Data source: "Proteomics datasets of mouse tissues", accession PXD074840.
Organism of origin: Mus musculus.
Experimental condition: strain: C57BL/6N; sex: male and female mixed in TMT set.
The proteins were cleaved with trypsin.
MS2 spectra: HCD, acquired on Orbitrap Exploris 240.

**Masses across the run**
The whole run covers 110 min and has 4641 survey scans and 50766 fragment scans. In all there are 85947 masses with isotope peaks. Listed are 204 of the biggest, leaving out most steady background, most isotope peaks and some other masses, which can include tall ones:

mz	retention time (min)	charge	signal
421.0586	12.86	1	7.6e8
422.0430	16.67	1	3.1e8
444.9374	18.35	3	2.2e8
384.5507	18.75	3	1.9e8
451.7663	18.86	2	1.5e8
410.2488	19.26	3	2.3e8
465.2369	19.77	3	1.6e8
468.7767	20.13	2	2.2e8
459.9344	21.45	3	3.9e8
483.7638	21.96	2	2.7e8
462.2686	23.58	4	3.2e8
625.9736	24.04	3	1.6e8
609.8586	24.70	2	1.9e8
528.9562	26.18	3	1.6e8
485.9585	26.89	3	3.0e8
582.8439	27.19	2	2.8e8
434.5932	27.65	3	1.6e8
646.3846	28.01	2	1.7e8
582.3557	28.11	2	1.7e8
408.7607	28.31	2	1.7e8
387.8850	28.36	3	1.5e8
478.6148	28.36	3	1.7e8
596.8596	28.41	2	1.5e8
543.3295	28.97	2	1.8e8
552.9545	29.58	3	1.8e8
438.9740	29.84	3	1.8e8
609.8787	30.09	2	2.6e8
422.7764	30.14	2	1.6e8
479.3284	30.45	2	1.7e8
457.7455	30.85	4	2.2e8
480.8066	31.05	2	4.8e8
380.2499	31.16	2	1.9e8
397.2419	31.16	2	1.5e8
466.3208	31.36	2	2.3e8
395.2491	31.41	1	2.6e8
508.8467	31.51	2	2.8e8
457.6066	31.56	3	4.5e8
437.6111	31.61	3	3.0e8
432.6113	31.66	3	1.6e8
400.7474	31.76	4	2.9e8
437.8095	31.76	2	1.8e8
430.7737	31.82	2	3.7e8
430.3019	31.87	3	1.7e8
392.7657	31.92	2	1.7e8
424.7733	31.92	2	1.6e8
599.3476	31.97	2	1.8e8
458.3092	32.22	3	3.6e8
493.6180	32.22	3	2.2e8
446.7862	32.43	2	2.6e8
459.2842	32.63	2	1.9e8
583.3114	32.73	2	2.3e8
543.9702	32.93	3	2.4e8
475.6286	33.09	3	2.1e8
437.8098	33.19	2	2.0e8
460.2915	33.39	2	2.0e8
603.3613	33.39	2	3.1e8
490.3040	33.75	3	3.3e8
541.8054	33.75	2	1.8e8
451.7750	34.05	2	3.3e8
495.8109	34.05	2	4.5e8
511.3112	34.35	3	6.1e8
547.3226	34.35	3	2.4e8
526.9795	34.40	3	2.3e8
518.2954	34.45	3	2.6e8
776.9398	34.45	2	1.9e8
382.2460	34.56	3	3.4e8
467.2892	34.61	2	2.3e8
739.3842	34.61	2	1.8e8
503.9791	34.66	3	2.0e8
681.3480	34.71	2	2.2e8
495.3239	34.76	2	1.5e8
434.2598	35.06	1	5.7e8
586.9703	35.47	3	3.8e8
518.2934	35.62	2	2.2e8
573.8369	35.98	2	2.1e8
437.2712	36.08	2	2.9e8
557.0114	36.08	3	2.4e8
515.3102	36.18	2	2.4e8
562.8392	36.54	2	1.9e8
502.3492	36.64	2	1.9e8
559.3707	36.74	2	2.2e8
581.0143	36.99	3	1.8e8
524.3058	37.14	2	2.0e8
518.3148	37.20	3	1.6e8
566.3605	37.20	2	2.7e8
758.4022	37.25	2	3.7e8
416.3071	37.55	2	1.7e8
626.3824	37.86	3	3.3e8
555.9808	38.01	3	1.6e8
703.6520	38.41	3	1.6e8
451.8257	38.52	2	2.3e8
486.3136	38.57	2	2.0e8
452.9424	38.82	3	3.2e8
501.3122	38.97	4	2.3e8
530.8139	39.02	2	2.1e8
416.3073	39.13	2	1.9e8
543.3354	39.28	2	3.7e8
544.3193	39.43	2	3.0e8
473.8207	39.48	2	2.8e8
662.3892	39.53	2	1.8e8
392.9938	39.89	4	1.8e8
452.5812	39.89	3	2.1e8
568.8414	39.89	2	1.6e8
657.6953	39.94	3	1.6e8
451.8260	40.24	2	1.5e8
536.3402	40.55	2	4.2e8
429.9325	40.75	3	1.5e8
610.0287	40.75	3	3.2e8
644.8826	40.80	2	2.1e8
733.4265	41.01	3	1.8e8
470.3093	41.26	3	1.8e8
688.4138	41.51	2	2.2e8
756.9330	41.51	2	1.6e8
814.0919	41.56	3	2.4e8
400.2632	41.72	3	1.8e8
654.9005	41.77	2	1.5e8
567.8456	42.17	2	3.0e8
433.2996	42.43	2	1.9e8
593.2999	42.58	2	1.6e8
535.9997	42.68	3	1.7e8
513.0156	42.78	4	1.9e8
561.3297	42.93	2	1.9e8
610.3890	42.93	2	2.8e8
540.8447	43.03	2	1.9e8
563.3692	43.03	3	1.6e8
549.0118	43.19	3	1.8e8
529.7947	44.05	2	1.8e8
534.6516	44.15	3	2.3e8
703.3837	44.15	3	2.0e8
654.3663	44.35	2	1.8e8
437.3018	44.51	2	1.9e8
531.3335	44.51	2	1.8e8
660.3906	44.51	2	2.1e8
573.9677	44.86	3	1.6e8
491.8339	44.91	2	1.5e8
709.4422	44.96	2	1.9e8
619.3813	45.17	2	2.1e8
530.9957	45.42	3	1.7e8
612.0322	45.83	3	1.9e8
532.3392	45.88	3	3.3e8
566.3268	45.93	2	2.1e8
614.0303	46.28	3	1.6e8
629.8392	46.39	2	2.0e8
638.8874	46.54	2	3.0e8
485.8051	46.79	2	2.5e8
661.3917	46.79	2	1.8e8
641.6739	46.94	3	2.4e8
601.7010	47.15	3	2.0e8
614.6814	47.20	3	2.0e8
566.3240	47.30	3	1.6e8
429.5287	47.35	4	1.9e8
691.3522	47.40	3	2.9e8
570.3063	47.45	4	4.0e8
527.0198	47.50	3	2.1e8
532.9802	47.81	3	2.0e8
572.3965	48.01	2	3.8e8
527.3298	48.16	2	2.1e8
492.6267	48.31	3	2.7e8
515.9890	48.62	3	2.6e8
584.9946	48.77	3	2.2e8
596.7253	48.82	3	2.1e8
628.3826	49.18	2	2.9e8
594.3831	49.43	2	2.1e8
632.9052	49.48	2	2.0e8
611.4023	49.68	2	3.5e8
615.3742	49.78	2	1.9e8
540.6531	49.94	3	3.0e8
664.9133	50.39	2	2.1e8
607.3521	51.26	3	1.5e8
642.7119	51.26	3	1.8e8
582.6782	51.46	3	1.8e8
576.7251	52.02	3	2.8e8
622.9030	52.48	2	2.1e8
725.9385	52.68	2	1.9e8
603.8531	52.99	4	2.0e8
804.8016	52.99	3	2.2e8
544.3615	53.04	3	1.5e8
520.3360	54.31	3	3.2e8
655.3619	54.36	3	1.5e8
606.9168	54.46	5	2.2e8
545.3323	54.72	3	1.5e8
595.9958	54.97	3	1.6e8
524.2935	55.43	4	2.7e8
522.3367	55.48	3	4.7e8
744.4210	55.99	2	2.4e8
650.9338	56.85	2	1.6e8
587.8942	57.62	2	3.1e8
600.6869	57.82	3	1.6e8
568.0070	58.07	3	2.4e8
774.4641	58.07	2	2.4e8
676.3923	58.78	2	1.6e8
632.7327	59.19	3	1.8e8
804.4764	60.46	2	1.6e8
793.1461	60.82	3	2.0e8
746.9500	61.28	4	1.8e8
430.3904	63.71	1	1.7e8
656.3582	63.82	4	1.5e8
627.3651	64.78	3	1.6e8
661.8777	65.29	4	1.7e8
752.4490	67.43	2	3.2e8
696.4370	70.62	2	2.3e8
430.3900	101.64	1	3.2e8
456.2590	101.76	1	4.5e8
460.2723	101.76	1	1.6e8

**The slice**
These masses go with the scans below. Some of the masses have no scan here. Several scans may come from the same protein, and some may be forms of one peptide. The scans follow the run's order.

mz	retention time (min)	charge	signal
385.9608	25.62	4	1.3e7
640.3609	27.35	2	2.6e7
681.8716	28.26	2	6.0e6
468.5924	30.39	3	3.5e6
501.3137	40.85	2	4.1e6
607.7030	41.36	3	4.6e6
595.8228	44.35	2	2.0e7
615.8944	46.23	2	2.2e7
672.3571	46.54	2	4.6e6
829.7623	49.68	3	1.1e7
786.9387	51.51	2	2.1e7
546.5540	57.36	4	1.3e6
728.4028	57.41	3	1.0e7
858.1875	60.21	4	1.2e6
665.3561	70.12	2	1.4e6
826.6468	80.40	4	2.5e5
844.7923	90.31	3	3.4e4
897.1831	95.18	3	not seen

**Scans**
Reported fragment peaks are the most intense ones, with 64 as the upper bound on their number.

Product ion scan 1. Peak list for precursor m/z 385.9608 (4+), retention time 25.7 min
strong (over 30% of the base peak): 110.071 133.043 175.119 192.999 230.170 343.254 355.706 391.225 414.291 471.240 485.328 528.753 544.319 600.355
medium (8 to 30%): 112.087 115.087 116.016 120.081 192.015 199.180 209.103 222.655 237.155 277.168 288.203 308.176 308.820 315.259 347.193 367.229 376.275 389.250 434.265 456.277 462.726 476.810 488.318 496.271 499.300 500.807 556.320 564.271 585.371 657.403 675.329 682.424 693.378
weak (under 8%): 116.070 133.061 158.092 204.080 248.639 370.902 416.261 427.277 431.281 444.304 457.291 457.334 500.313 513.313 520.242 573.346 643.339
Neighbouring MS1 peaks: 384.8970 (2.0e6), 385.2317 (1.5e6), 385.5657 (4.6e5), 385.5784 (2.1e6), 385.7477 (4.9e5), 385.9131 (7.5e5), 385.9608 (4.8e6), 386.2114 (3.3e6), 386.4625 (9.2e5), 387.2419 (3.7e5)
First choice: [TMT6plex]-LAADC[Carbamidomethyl]AHELRR
ID confidence: 0.99
Interpreted peaks: b2 at 414.291 | y1 at 175.119 | b1 at 343.254 | imm H at 110.071 | y7²⁺ at 471.240 | y6²⁺ at 391.225 | y5²⁺ at 355.706 | intact tag at 230.170 | b3 at 485.328 | b4 at 600.355 | imm C(cam) at 133.043 | y8²⁺ at 528.753 | y3²⁺ at 222.655 | a1 at 315.259 | y4-NH3 at 556.320 | imm R-NH3 at 112.087 | y5-NH3²⁺ at 347.193 | y7-NH3²⁺ at 462.726 | int. AH at 209.103 | y5-NH3 at 693.378 | y9²⁺ at 564.271 | y1-NH3 at 158.092 | y3-NH3 at 427.277 | y8-NH3²⁺ at 520.242 | y3 at 444.304 | y4 at 573.346 | a3 at 457.334

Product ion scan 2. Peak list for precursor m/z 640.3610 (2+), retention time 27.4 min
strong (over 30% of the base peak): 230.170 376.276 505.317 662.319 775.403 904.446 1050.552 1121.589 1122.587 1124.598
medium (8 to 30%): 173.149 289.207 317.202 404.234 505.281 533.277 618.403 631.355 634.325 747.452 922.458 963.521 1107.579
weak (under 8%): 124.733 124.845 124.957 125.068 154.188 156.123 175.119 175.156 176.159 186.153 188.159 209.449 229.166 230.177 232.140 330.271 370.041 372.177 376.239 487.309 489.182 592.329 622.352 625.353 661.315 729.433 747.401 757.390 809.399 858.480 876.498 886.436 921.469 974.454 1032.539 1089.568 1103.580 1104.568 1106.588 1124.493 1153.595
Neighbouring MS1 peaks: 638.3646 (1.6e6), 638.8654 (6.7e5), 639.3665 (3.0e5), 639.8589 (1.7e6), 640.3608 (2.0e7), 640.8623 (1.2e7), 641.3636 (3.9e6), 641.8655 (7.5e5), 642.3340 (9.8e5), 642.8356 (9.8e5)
First choice: [TMT6plex]-SSEEIEK[TMT6plex]
ID confidence: 0.99
Interpreted peaks: intact tag at 230.170 | b4 at 662.319 | y1 at 376.276 | b6 at 904.446 | b5 at 775.403 | y2 at 505.317 | y3 at 618.403 | parent-H2O²⁺ at 631.355 | b3 at 533.277 | y6 at 963.521 | b1 at 317.202 | a4 at 634.325 | b2 at 404.234 | a3 at 505.281 | a1 at 289.207 | a2 at 376.239 | y4-H2O at 729.433 | y2-H2O at 487.309 | y5-H2O at 858.480 | b5-H2O at 757.390 | b6-H2O at 886.436 | int. EEI at 372.177

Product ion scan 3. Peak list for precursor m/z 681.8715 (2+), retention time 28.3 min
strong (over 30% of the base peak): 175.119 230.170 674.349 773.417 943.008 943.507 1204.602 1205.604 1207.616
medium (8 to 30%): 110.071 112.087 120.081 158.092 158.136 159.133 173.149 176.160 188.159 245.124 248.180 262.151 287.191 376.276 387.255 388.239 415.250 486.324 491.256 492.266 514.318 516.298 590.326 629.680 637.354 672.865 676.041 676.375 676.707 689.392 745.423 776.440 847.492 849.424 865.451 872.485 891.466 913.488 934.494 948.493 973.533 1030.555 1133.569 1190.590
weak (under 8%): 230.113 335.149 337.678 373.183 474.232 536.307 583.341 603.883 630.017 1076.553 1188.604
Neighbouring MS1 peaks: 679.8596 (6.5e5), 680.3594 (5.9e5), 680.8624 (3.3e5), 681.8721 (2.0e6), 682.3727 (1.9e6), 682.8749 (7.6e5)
First choice: [TMT6plex]-GQVC[Carbamidomethyl]VVTGASR
ID confidence: 0.99
Interpreted peaks: intact tag at 230.170 | y1 at 175.119 | b5 at 773.417 | b4 at 674.349 | y2 at 262.151 | b2 at 415.250 | y8 at 849.424 | b6 at 872.485 | b1 at 287.191 | y9 at 948.493 | b3 at 514.318 | parent-H2O²⁺ at 672.865 | y1-NH3 at 158.092 | y2-NH3 at 245.124 | imm R-NH3 at 112.087 | a5 at 745.423 | b7 at 973.533 | y5 at 491.256 | y6 at 590.326 | b8 at 1030.555 | y7 at 689.392 | a3 at 486.324 | a2 at 387.255 | y5-NH3 at 474.232 | y10 at 1076.553 | int. TGA at 230.113 | y4-NH3 at 373.183

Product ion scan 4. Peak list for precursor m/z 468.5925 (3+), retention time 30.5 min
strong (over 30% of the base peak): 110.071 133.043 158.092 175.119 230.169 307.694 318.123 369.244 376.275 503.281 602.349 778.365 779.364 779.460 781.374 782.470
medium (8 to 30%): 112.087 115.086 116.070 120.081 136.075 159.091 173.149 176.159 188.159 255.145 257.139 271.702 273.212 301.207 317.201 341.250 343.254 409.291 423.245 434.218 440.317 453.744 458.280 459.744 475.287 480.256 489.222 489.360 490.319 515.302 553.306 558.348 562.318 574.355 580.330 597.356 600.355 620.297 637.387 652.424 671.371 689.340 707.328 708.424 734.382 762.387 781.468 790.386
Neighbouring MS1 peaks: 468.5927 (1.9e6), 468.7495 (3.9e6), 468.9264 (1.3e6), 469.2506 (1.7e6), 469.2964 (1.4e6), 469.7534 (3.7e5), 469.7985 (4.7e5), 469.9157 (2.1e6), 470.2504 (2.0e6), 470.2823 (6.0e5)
First choice: [TMT6plex]-RLDTSLGC[Carbamidomethyl]PR
ID confidence: 0.90
Interpreted peaks: intact tag at 230.169 | y1 at 175.119 | imm C(cam) at 133.043 | b3²⁺ at 307.694 | y1-NH3 at 158.092 | imm R-NH3 at 112.087 | y4 at 489.222 | y7 at 790.386 | b6²⁺ at 458.280 | y2-NH3 at 255.145 | b3-NH3 at 597.356 | y6 at 689.340

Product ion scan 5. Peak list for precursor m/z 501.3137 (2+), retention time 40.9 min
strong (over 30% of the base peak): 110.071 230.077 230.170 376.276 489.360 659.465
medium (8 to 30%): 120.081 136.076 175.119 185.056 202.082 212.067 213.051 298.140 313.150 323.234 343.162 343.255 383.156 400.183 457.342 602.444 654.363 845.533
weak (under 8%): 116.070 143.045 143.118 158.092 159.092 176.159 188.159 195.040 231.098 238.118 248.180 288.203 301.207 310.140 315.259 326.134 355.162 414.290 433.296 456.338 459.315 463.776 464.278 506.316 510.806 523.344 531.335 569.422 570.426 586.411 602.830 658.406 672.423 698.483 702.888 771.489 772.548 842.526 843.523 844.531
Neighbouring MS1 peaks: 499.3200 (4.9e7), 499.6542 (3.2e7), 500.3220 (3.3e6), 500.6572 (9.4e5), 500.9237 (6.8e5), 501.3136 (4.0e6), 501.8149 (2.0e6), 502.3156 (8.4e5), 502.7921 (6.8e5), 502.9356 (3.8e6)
First choice: DNLGIIK[TMT6plex]
ID confidence: 0.98
Interpreted peaks: y2 at 489.360 | b2 at 230.077 | y1 at 376.276 | y4 at 659.465 | intact tag at 230.170 | y3 at 602.444 | a2 at 202.082 | b4 at 400.183 | b4-NH3 at 383.156 | b3 at 343.162 | b2-NH3 at 213.051 | b2-H2O at 212.067 | y5 at 772.548 | b3-NH3 at 326.134

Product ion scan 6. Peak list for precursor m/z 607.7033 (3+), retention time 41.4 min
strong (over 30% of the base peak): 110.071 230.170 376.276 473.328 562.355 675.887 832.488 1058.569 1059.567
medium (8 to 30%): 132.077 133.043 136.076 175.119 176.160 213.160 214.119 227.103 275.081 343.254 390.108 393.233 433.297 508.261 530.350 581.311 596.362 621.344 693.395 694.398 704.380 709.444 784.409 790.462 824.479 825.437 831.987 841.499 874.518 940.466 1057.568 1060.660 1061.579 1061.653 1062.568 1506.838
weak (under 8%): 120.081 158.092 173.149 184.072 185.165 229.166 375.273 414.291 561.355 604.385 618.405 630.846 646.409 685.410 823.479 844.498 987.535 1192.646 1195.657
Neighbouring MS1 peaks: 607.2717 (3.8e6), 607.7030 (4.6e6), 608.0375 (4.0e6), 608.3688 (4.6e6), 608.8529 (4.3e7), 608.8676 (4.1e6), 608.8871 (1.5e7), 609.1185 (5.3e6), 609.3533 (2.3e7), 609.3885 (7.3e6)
First choice: [TMT6plex]-SSEEIEK[TMT6plex]LAK[TMT6plex]
ID confidence: 0.60
Interpreted peaks: intact tag at 230.170 | y1 at 376.276 | y8²⁺ at 709.444

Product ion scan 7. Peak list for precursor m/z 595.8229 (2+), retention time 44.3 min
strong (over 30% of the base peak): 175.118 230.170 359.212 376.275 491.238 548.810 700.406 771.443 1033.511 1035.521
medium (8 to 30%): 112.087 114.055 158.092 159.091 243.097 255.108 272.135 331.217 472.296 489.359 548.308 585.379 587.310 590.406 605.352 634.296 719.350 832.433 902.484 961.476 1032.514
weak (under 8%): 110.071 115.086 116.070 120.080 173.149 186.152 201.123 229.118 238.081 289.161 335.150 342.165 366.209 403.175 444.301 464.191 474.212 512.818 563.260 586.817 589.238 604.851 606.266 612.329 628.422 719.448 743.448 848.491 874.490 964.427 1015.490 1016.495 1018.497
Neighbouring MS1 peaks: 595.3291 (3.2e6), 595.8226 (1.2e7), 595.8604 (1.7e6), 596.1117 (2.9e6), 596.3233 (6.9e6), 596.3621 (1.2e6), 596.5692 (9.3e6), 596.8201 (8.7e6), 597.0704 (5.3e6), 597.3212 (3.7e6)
First choice: [TMT6plex]-EILDAMNR
ID confidence: 0.99
Interpreted peaks: y4 at 491.238 | b4 at 700.406 | b5 at 771.443 | intact tag at 230.170 | y1 at 175.118 | b1 at 359.212 | b2 at 472.296 | y7 at 832.433 | y2-NH3 at 272.135 | b6 at 902.484 | b3 at 585.379 | a1 at 331.217 | y6 at 719.350 | parent-NH3²⁺ at 587.310 | imm R-NH3 at 112.087 | y1-NH3 at 158.092 | y5 at 606.266 | a2 at 444.301 | int. LD at 229.118 | parent-H2O²⁺ at 586.817 | y4-NH3 at 474.212 | a6 at 874.490 | y2 at 289.161 | int. LD-CO at 201.123 | y3-NH3 at 403.175 | y5-NH3 at 589.238 | a5 at 743.448

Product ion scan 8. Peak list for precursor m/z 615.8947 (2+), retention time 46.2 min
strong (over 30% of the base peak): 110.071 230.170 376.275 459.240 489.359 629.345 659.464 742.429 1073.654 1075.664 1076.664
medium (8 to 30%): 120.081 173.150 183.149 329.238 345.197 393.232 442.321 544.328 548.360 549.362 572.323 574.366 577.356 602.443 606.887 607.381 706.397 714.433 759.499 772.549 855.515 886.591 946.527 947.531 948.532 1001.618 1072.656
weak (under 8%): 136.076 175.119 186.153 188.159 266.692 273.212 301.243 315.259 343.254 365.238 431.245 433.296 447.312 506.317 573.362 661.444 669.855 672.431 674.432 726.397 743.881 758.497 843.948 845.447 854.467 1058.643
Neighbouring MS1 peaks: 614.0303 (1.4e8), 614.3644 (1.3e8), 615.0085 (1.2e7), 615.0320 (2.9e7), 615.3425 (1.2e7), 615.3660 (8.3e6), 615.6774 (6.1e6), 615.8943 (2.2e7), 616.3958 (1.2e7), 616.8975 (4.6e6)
Compared with scan 5, the neutral mass is about 229.16 Da heavier. Recurring here: that scan's y1, y2, y3, y4 and y5. Moved by the same mass: that scan's b2 to 459.240, b3 to 572.323, b4 to 629.345.
First choice: [TMT6plex]-DNLGIIK[TMT6plex]
ID confidence: 0.99
Interpreted peaks: intact tag at 230.170 | y1 at 376.275 | b5 at 742.429 | y4 at 659.464 | b4 at 629.345 | y2 at 489.359 | b2 at 459.240 | b1 at 345.197 | b6 at 855.515 | a3 at 544.328 | b3 at 572.323 | parent-NH3²⁺ at 607.381 | y6 at 886.591 | a5 at 714.433 | y5 at 772.549 | y3 at 602.443 | parent-H2O²⁺ at 606.887 | a2 at 431.245

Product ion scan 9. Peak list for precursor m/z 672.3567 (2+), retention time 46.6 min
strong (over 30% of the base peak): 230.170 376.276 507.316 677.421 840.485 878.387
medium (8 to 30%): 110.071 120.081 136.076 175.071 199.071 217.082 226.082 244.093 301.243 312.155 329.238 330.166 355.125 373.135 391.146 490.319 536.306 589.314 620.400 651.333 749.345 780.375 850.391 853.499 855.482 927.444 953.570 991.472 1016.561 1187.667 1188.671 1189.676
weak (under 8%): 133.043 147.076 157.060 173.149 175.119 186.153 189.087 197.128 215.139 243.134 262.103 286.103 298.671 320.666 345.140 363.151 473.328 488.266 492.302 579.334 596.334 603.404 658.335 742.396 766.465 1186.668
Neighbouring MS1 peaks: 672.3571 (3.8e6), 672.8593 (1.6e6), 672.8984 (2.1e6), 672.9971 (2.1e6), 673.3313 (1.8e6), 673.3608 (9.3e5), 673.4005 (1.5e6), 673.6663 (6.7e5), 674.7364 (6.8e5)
First choice: SSSEIYGLMK[TMT6plex]
ID confidence: 0.99
Interpreted peaks: intact tag at 230.170 | y4 at 677.421 | y5 at 840.485 | y1 at 376.276 | y2 at 507.316 | b4-H2O at 373.135 | int. SE at 217.082 | b3-H2O at 244.093 | imm Y at 136.076 | y3 at 620.400 | b4 at 391.146 | int. SE-H2O at 199.071 | b2 at 175.071 | y6 at 953.570 | int. SEI-H2O at 312.155 | int. SEI at 330.166 | int. EI at 243.134 | int. EI-CO at 215.139 | a2 at 147.076 | b2-H2O at 157.060 | int. SE-CO at 189.087 | a4 at 363.151 | b3 at 262.103

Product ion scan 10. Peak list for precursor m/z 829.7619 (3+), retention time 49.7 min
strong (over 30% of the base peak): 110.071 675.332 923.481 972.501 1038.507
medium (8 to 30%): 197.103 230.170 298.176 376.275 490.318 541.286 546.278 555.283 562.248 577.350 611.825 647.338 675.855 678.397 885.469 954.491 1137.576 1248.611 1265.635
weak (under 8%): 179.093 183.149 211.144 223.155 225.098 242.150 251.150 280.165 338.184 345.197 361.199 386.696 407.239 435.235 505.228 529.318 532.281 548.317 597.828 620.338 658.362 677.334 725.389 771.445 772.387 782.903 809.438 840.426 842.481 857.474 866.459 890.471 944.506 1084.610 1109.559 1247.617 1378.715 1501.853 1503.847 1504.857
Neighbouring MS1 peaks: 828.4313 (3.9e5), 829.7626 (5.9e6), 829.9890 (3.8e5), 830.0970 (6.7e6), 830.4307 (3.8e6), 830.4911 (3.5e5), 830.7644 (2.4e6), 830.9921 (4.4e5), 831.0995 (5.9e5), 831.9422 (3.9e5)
First choice: [TMT6plex]-DC[Carbamidomethyl]GIPLSHLQVDGGMTSNK[TMT6plex]
ID confidence: 0.99
Interpreted peaks: imm H at 110.071 | b4 at 675.332 | b7 at 972.501 | y8 at 1038.507 | y7 at 923.481 | intact tag at 230.170 | b7-H2O at 954.491 | b6 at 885.469 | a4 at 647.338 | b8²⁺ at 555.283 | b8-H2O²⁺ at 546.278 | y9 at 1137.576 | y4 at 678.397 | b10²⁺ at 675.855 | b3 at 562.248 | y10 at 1265.635 | y3 at 577.350 | b9²⁺ at 611.825 | y1 at 376.275 | y2 at 490.318 | int. SH-CO at 197.103 | y10-NH3 at 1248.611 | int. PLS at 298.176 | y6 at 866.459 | y11 at 1378.715 | int. HL at 251.150 | y5 at 809.438 | int. PLS-H2O at 280.165 | b8 at 1109.559 | int. SH at 225.098 | b5 at 772.387 | a6 at 857.474 | b1 at 345.197 | a7 at 944.506 | int. LSH at 338.184 | b12²⁺ at 782.903 | int. LQ at 242.150 | b2 at 505.228 | int. HL-CO at 223.155 | int. PLSH at 435.235 | b11²⁺ at 725.389 | int. PLSHL at 548.317 | int. IP-CO at 183.149 | y10-H2O at 1247.617 | int. IP at 211.144

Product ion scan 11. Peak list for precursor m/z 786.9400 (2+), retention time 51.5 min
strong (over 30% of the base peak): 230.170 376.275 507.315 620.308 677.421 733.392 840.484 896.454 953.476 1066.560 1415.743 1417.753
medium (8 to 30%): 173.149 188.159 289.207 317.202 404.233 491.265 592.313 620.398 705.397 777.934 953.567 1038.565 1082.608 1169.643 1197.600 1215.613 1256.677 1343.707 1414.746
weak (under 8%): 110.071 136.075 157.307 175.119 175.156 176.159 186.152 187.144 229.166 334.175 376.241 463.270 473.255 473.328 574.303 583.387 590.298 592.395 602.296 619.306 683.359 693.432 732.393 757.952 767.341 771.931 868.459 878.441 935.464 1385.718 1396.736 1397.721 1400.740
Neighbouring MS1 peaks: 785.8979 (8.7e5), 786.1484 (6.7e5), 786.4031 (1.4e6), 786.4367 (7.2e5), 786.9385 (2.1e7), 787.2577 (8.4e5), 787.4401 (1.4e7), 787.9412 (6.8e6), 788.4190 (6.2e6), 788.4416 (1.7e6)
Relative to scan 9, the neutral mass is about 229.17 Da heavier. Recurring here: scan 9's y1, y2, y3, y4, y5 and y6. Shifted by that mass: scan 9's b2 to 404.233, b3 to 491.265, b4 to 620.308.
First choice: [TMT6plex]-SSSEIYGLMK[TMT6plex]
ID confidence: 0.99
Interpreted peaks: intact tag at 230.170 | b4 at 620.308 | b5 at 733.392 | b7 at 953.476 | y5 at 840.484 | y4 at 677.421 | y1 at 376.275 | b6 at 896.454 | b8 at 1066.560 | y2 at 507.315 | a4 at 592.313 | y6 at 953.567 | b1 at 317.202 | parent-H2O²⁺ at 777.934 | a5 at 705.397 | b3 at 491.265 | b2 at 404.233 | y3 at 620.398 | b9 at 1197.600 | y9 at 1256.677 | y8 at 1169.643 | a8 at 1038.565 | a1 at 289.207 | y7 at 1082.608 | a2 at 376.241 | a6 at 868.459 | a3 at 463.270 | imm Y at 136.075 | b4-H2O at 602.296 | int. IYG at 334.175 | b7-H2O at 935.464 | b3-H2O at 473.255 | b6-H2O at 878.441

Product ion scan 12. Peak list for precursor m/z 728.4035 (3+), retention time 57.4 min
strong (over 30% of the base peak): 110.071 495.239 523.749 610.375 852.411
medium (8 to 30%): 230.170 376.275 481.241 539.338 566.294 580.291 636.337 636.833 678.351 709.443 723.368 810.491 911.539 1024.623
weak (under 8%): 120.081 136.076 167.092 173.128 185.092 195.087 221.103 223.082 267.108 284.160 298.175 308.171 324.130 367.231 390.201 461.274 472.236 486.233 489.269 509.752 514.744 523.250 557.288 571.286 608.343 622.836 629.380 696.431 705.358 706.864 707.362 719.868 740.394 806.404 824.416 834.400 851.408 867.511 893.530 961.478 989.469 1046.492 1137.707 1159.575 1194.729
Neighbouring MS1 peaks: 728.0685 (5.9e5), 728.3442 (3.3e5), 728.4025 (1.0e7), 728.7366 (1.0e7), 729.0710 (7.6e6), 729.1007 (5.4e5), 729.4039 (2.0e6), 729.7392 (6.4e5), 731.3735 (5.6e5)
First choice: [TMT6plex]-C[Carbamidomethyl]VFSEHGLLTTVAYK[TMT6plex]
ID confidence: 0.99
Interpreted peaks: b7²⁺ at 523.749 | imm H at 110.071 | b5 at 852.411 | b6²⁺ at 495.239 | y3 at 610.375 | b8²⁺ at 580.291 | y2 at 539.338 | y6 at 911.539 | y1 at 376.275 | y5 at 810.491 | y4 at 709.443 | intact tag at 230.170 | b4 at 723.368 | b9²⁺ at 636.833 | b3 at 636.337 | y7 at 1024.623 | b10-H2O²⁺ at 678.351 | a5 at 824.416 | int. HG at 195.087 | b2 at 489.269 | b5-H2O at 834.400 | b7-H2O²⁺ at 514.744 | b6-H2O²⁺ at 486.233 | b1 at 390.201 | b7 at 1046.492 | y9 at 1194.729 | b6 at 989.469 | b4-H2O at 705.358 | imm F at 120.081 | int. HGL at 308.171 | a6 at 961.478 | imm Y at 136.076 | b8-H2O²⁺ at 571.286 | y8 at 1137.707 | int. EH at 267.108 | int. HG-CO at 167.092 | a2 at 461.274 | int. EHG at 324.130 | y6-H2O at 893.530 | b8 at 1159.575 | a3 at 608.343

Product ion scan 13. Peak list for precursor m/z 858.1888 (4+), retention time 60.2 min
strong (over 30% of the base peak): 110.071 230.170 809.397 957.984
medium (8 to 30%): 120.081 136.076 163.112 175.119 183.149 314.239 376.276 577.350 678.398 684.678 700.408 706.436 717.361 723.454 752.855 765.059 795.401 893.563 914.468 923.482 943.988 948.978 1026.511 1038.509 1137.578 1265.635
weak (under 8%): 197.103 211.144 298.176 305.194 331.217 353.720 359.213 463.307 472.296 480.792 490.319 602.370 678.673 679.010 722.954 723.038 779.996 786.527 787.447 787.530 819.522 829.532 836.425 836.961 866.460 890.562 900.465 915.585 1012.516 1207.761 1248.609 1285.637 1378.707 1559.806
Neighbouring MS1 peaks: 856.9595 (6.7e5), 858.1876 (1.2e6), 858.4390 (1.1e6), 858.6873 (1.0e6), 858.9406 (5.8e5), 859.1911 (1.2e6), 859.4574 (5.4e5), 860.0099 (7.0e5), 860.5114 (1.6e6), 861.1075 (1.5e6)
Compared with scan 10, this peptide measures about 942.46 Da heavier. Shared peaks include scan 10's y3, y4, y6, y7, y8, y9, y10 and y11. Moved by the same mass, divided by the ion's charge: scan 10's b8²⁺ to 1026.511 (b16²⁺ here).
First choice: [TMT6plex]-EILDAMNRDC[Carbamidomethyl]GIPLSHLQVDGGMTSNK[TMT6plex]
ID confidence: 0.99
Interpreted peaks: imm H at 110.071 | b12²⁺ at 809.397 | b15²⁺ at 957.984 | intact tag at 230.170 | y8 at 1038.509 | b15-H2O²⁺ at 948.978 | y7 at 923.482 | b14²⁺ at 914.468 | y1 at 376.276 | y4 at 678.398 | y9 at 1137.578 | b4 at 700.408 | y3 at 577.350 | y10 at 1265.635 | b11²⁺ at 752.855 | b18³⁺ at 765.059 | b16³⁺ at 684.678 | int. IP-CO at 183.149 | b16²⁺ at 1026.511 | y2 at 490.319 | int. IP at 211.144 | y10-NH3 at 1248.609 | a1 at 331.217 | b1 at 359.213 | y6 at 866.460 | int. PLS at 298.176 | b20³⁺ at 836.425 | y11 at 1378.707 | b2 at 472.296

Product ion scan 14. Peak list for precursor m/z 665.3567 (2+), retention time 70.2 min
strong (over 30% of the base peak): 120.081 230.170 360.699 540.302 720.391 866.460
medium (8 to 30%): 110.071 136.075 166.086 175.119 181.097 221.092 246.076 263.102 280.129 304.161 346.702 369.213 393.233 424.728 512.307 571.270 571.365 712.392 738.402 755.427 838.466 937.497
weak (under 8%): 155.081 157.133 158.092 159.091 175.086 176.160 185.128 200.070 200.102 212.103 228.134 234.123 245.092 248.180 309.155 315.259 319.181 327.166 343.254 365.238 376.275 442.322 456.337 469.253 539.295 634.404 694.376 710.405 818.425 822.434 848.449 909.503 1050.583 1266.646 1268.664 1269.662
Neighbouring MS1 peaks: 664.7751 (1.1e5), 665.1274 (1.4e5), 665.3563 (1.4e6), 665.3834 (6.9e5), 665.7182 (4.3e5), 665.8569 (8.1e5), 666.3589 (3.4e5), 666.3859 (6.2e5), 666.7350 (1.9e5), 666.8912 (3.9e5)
First choice: no peptide assigned

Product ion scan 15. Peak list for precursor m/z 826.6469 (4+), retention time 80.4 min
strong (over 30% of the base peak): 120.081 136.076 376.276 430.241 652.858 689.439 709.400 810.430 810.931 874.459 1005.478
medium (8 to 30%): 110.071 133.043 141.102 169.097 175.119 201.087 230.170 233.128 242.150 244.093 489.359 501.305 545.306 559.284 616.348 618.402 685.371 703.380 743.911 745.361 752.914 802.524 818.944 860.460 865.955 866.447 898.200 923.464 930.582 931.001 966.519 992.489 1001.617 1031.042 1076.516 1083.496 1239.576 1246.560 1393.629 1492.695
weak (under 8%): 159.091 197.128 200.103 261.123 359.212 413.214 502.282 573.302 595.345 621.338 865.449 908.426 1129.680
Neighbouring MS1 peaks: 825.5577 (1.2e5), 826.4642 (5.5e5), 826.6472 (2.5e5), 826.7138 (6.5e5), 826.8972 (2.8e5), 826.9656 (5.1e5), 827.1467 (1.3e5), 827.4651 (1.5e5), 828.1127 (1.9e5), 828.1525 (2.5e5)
First choice: [TMT6plex]-EVGTSYGC[Carbamidomethyl]YFVPAFSGLYAPYWEPSAR
ID confidence: 0.99
Interpreted peaks: imm Y at 136.076 | y8 at 1005.478 | imm F at 120.081 | y4 at 430.241 | b5 at 703.380 | b8 at 1083.496 | intact tag at 230.170 | y6 at 745.361 | y9 at 1076.516 | b7 at 923.464 | b9 at 1246.560 | y10 at 1239.576 | b5-H2O at 685.371 | b10 at 1393.629 | b4 at 616.348 | b6 at 866.447 | b11 at 1492.695 | y5 at 559.284 | y1 at 175.119 | imm C(cam) at 133.043 | imm W at 159.091 | int. PAFSGL at 573.302 | b1 at 359.212 | y4-NH3 at 413.214 | y7 at 908.426

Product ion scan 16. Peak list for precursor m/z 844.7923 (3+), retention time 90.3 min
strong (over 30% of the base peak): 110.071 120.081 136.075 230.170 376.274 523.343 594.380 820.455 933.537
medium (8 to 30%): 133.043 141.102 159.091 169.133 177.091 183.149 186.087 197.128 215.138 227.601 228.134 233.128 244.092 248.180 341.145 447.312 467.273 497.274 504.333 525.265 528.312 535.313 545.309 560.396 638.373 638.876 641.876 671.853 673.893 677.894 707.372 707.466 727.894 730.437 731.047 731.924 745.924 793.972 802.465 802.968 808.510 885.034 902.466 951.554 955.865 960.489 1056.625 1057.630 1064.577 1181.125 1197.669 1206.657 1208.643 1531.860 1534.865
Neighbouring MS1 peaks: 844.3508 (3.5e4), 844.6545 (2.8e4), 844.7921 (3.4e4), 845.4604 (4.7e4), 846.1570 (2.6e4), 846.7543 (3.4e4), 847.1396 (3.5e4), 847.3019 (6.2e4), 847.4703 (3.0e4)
First choice: [TMT6plex]-WQYLLMAAEPYETIAFK[TMT6plex]
ID confidence: 0.99
Interpreted peaks: imm F at 120.081 | intact tag at 230.170 | y1 at 376.274 | imm Y at 136.075 | b5 at 933.537 | y3 at 594.380 | y2 at 523.343 | b4 at 820.455 | b3 at 707.372 | imm W at 159.091 | y5 at 808.510 | y8 at 1197.669 | b6 at 1064.577 | b8 at 1206.657 | y4 at 707.466

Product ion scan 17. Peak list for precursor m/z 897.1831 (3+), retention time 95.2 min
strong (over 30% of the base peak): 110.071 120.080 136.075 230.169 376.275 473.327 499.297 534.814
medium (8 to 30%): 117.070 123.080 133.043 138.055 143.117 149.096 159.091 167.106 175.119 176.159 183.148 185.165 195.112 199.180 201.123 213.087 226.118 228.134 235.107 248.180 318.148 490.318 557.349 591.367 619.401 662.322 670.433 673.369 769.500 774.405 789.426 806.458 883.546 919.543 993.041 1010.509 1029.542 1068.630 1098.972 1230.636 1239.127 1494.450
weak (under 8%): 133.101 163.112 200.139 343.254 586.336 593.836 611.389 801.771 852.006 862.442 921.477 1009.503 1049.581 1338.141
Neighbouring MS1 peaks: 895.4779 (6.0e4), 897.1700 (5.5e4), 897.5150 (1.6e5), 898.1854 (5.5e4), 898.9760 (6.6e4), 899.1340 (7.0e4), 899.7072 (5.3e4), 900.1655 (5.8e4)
First choice: [TMT6plex]-LDVLVNNAYAGVQAILNTTNK[TMT6plex]
ID confidence: 0.99
Interpreted peaks: intact tag at 230.169 | imm Y at 136.075 | y1 at 376.275 | b8 at 1068.630 | b5 at 769.500 | y6 at 919.543 | y5 at 806.458 | b4 at 670.433 | int. AGV at 228.134 | y2 at 490.318 | y3 at 591.367 | b6 at 883.546 | b3 at 557.349 | y5-NH3 at 789.426 | b1 at 343.254

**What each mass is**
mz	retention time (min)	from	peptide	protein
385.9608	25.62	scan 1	[TMT6plex]-LAADC[Carbamidomethyl]AHELRR	Dhrs1
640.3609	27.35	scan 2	[TMT6plex]-SSEEIEK[TMT6plex]	Gk (or a close relative)
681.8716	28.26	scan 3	[TMT6plex]-GQVC[Carbamidomethyl]VVTGASR	Dhrs1
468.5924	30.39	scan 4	[TMT6plex]-RLDTSLGC[Carbamidomethyl]PR	Msrb2
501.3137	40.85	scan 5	DNLGIIK[TMT6plex]	Gk
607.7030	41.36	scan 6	[TMT6plex]-SSEEIEK[TMT6plex]LAK[TMT6plex] (uncertain)	Gk, if the peptide is right
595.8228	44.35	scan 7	[TMT6plex]-EILDAMNR	Gk (or a close relative)
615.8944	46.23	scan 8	[TMT6plex]-DNLGIIK[TMT6plex]	Gk
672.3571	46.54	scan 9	SSSEIYGLMK[TMT6plex]	Gk
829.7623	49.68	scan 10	[TMT6plex]-DC[Carbamidomethyl]GIPLSHLQVDGGMTSNK[TMT6plex]	Gk
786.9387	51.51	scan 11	[TMT6plex]-SSSEIYGLMK[TMT6plex]	Gk
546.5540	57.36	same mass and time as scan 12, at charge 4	[TMT6plex]-C[Carbamidomethyl]VFSEHGLLTTVAYK[TMT6plex]	Gk
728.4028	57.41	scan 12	[TMT6plex]-C[Carbamidomethyl]VFSEHGLLTTVAYK[TMT6plex]	Gk
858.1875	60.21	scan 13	[TMT6plex]-EILDAMNRDC[Carbamidomethyl]GIPLSHLQVDGGMTSNK[TMT6plex]	Gk
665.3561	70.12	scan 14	unlabelled	-
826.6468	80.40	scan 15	[TMT6plex]-EVGTSYGC[Carbamidomethyl]YFVPAFSGLYAPYWEPSAR	Gk (or a close relative)
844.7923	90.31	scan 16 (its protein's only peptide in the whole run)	[TMT6plex]-WQYLLMAAEPYETIAFK[TMT6plex]	Sf3a2 (rests on one peptide)
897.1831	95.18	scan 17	[TMT6plex]-LDVLVNNAYAGVQAILNTTNK[TMT6plex]	Dhrs1

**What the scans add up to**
- Scans 1, 3 and 17: 3 peptides of Dehydrogenase/reductase SDR family member 1 (Dhrs1, Q99L04). These scans cover residues 7-17, 86-106 and 173-183 of its 313 residues.
- Scans 2, 5, 7, 8, 9, 10, 11, 12, 13 and 15: 8 peptides of Glycerol kinase (Gk, Q64516). These scans cover residues 235-244, 299-313, 340-353, 357-383 and 412-438 of its 559 residues. 3 of the peptides could also come from a close relative. Scan 6 may belong here too.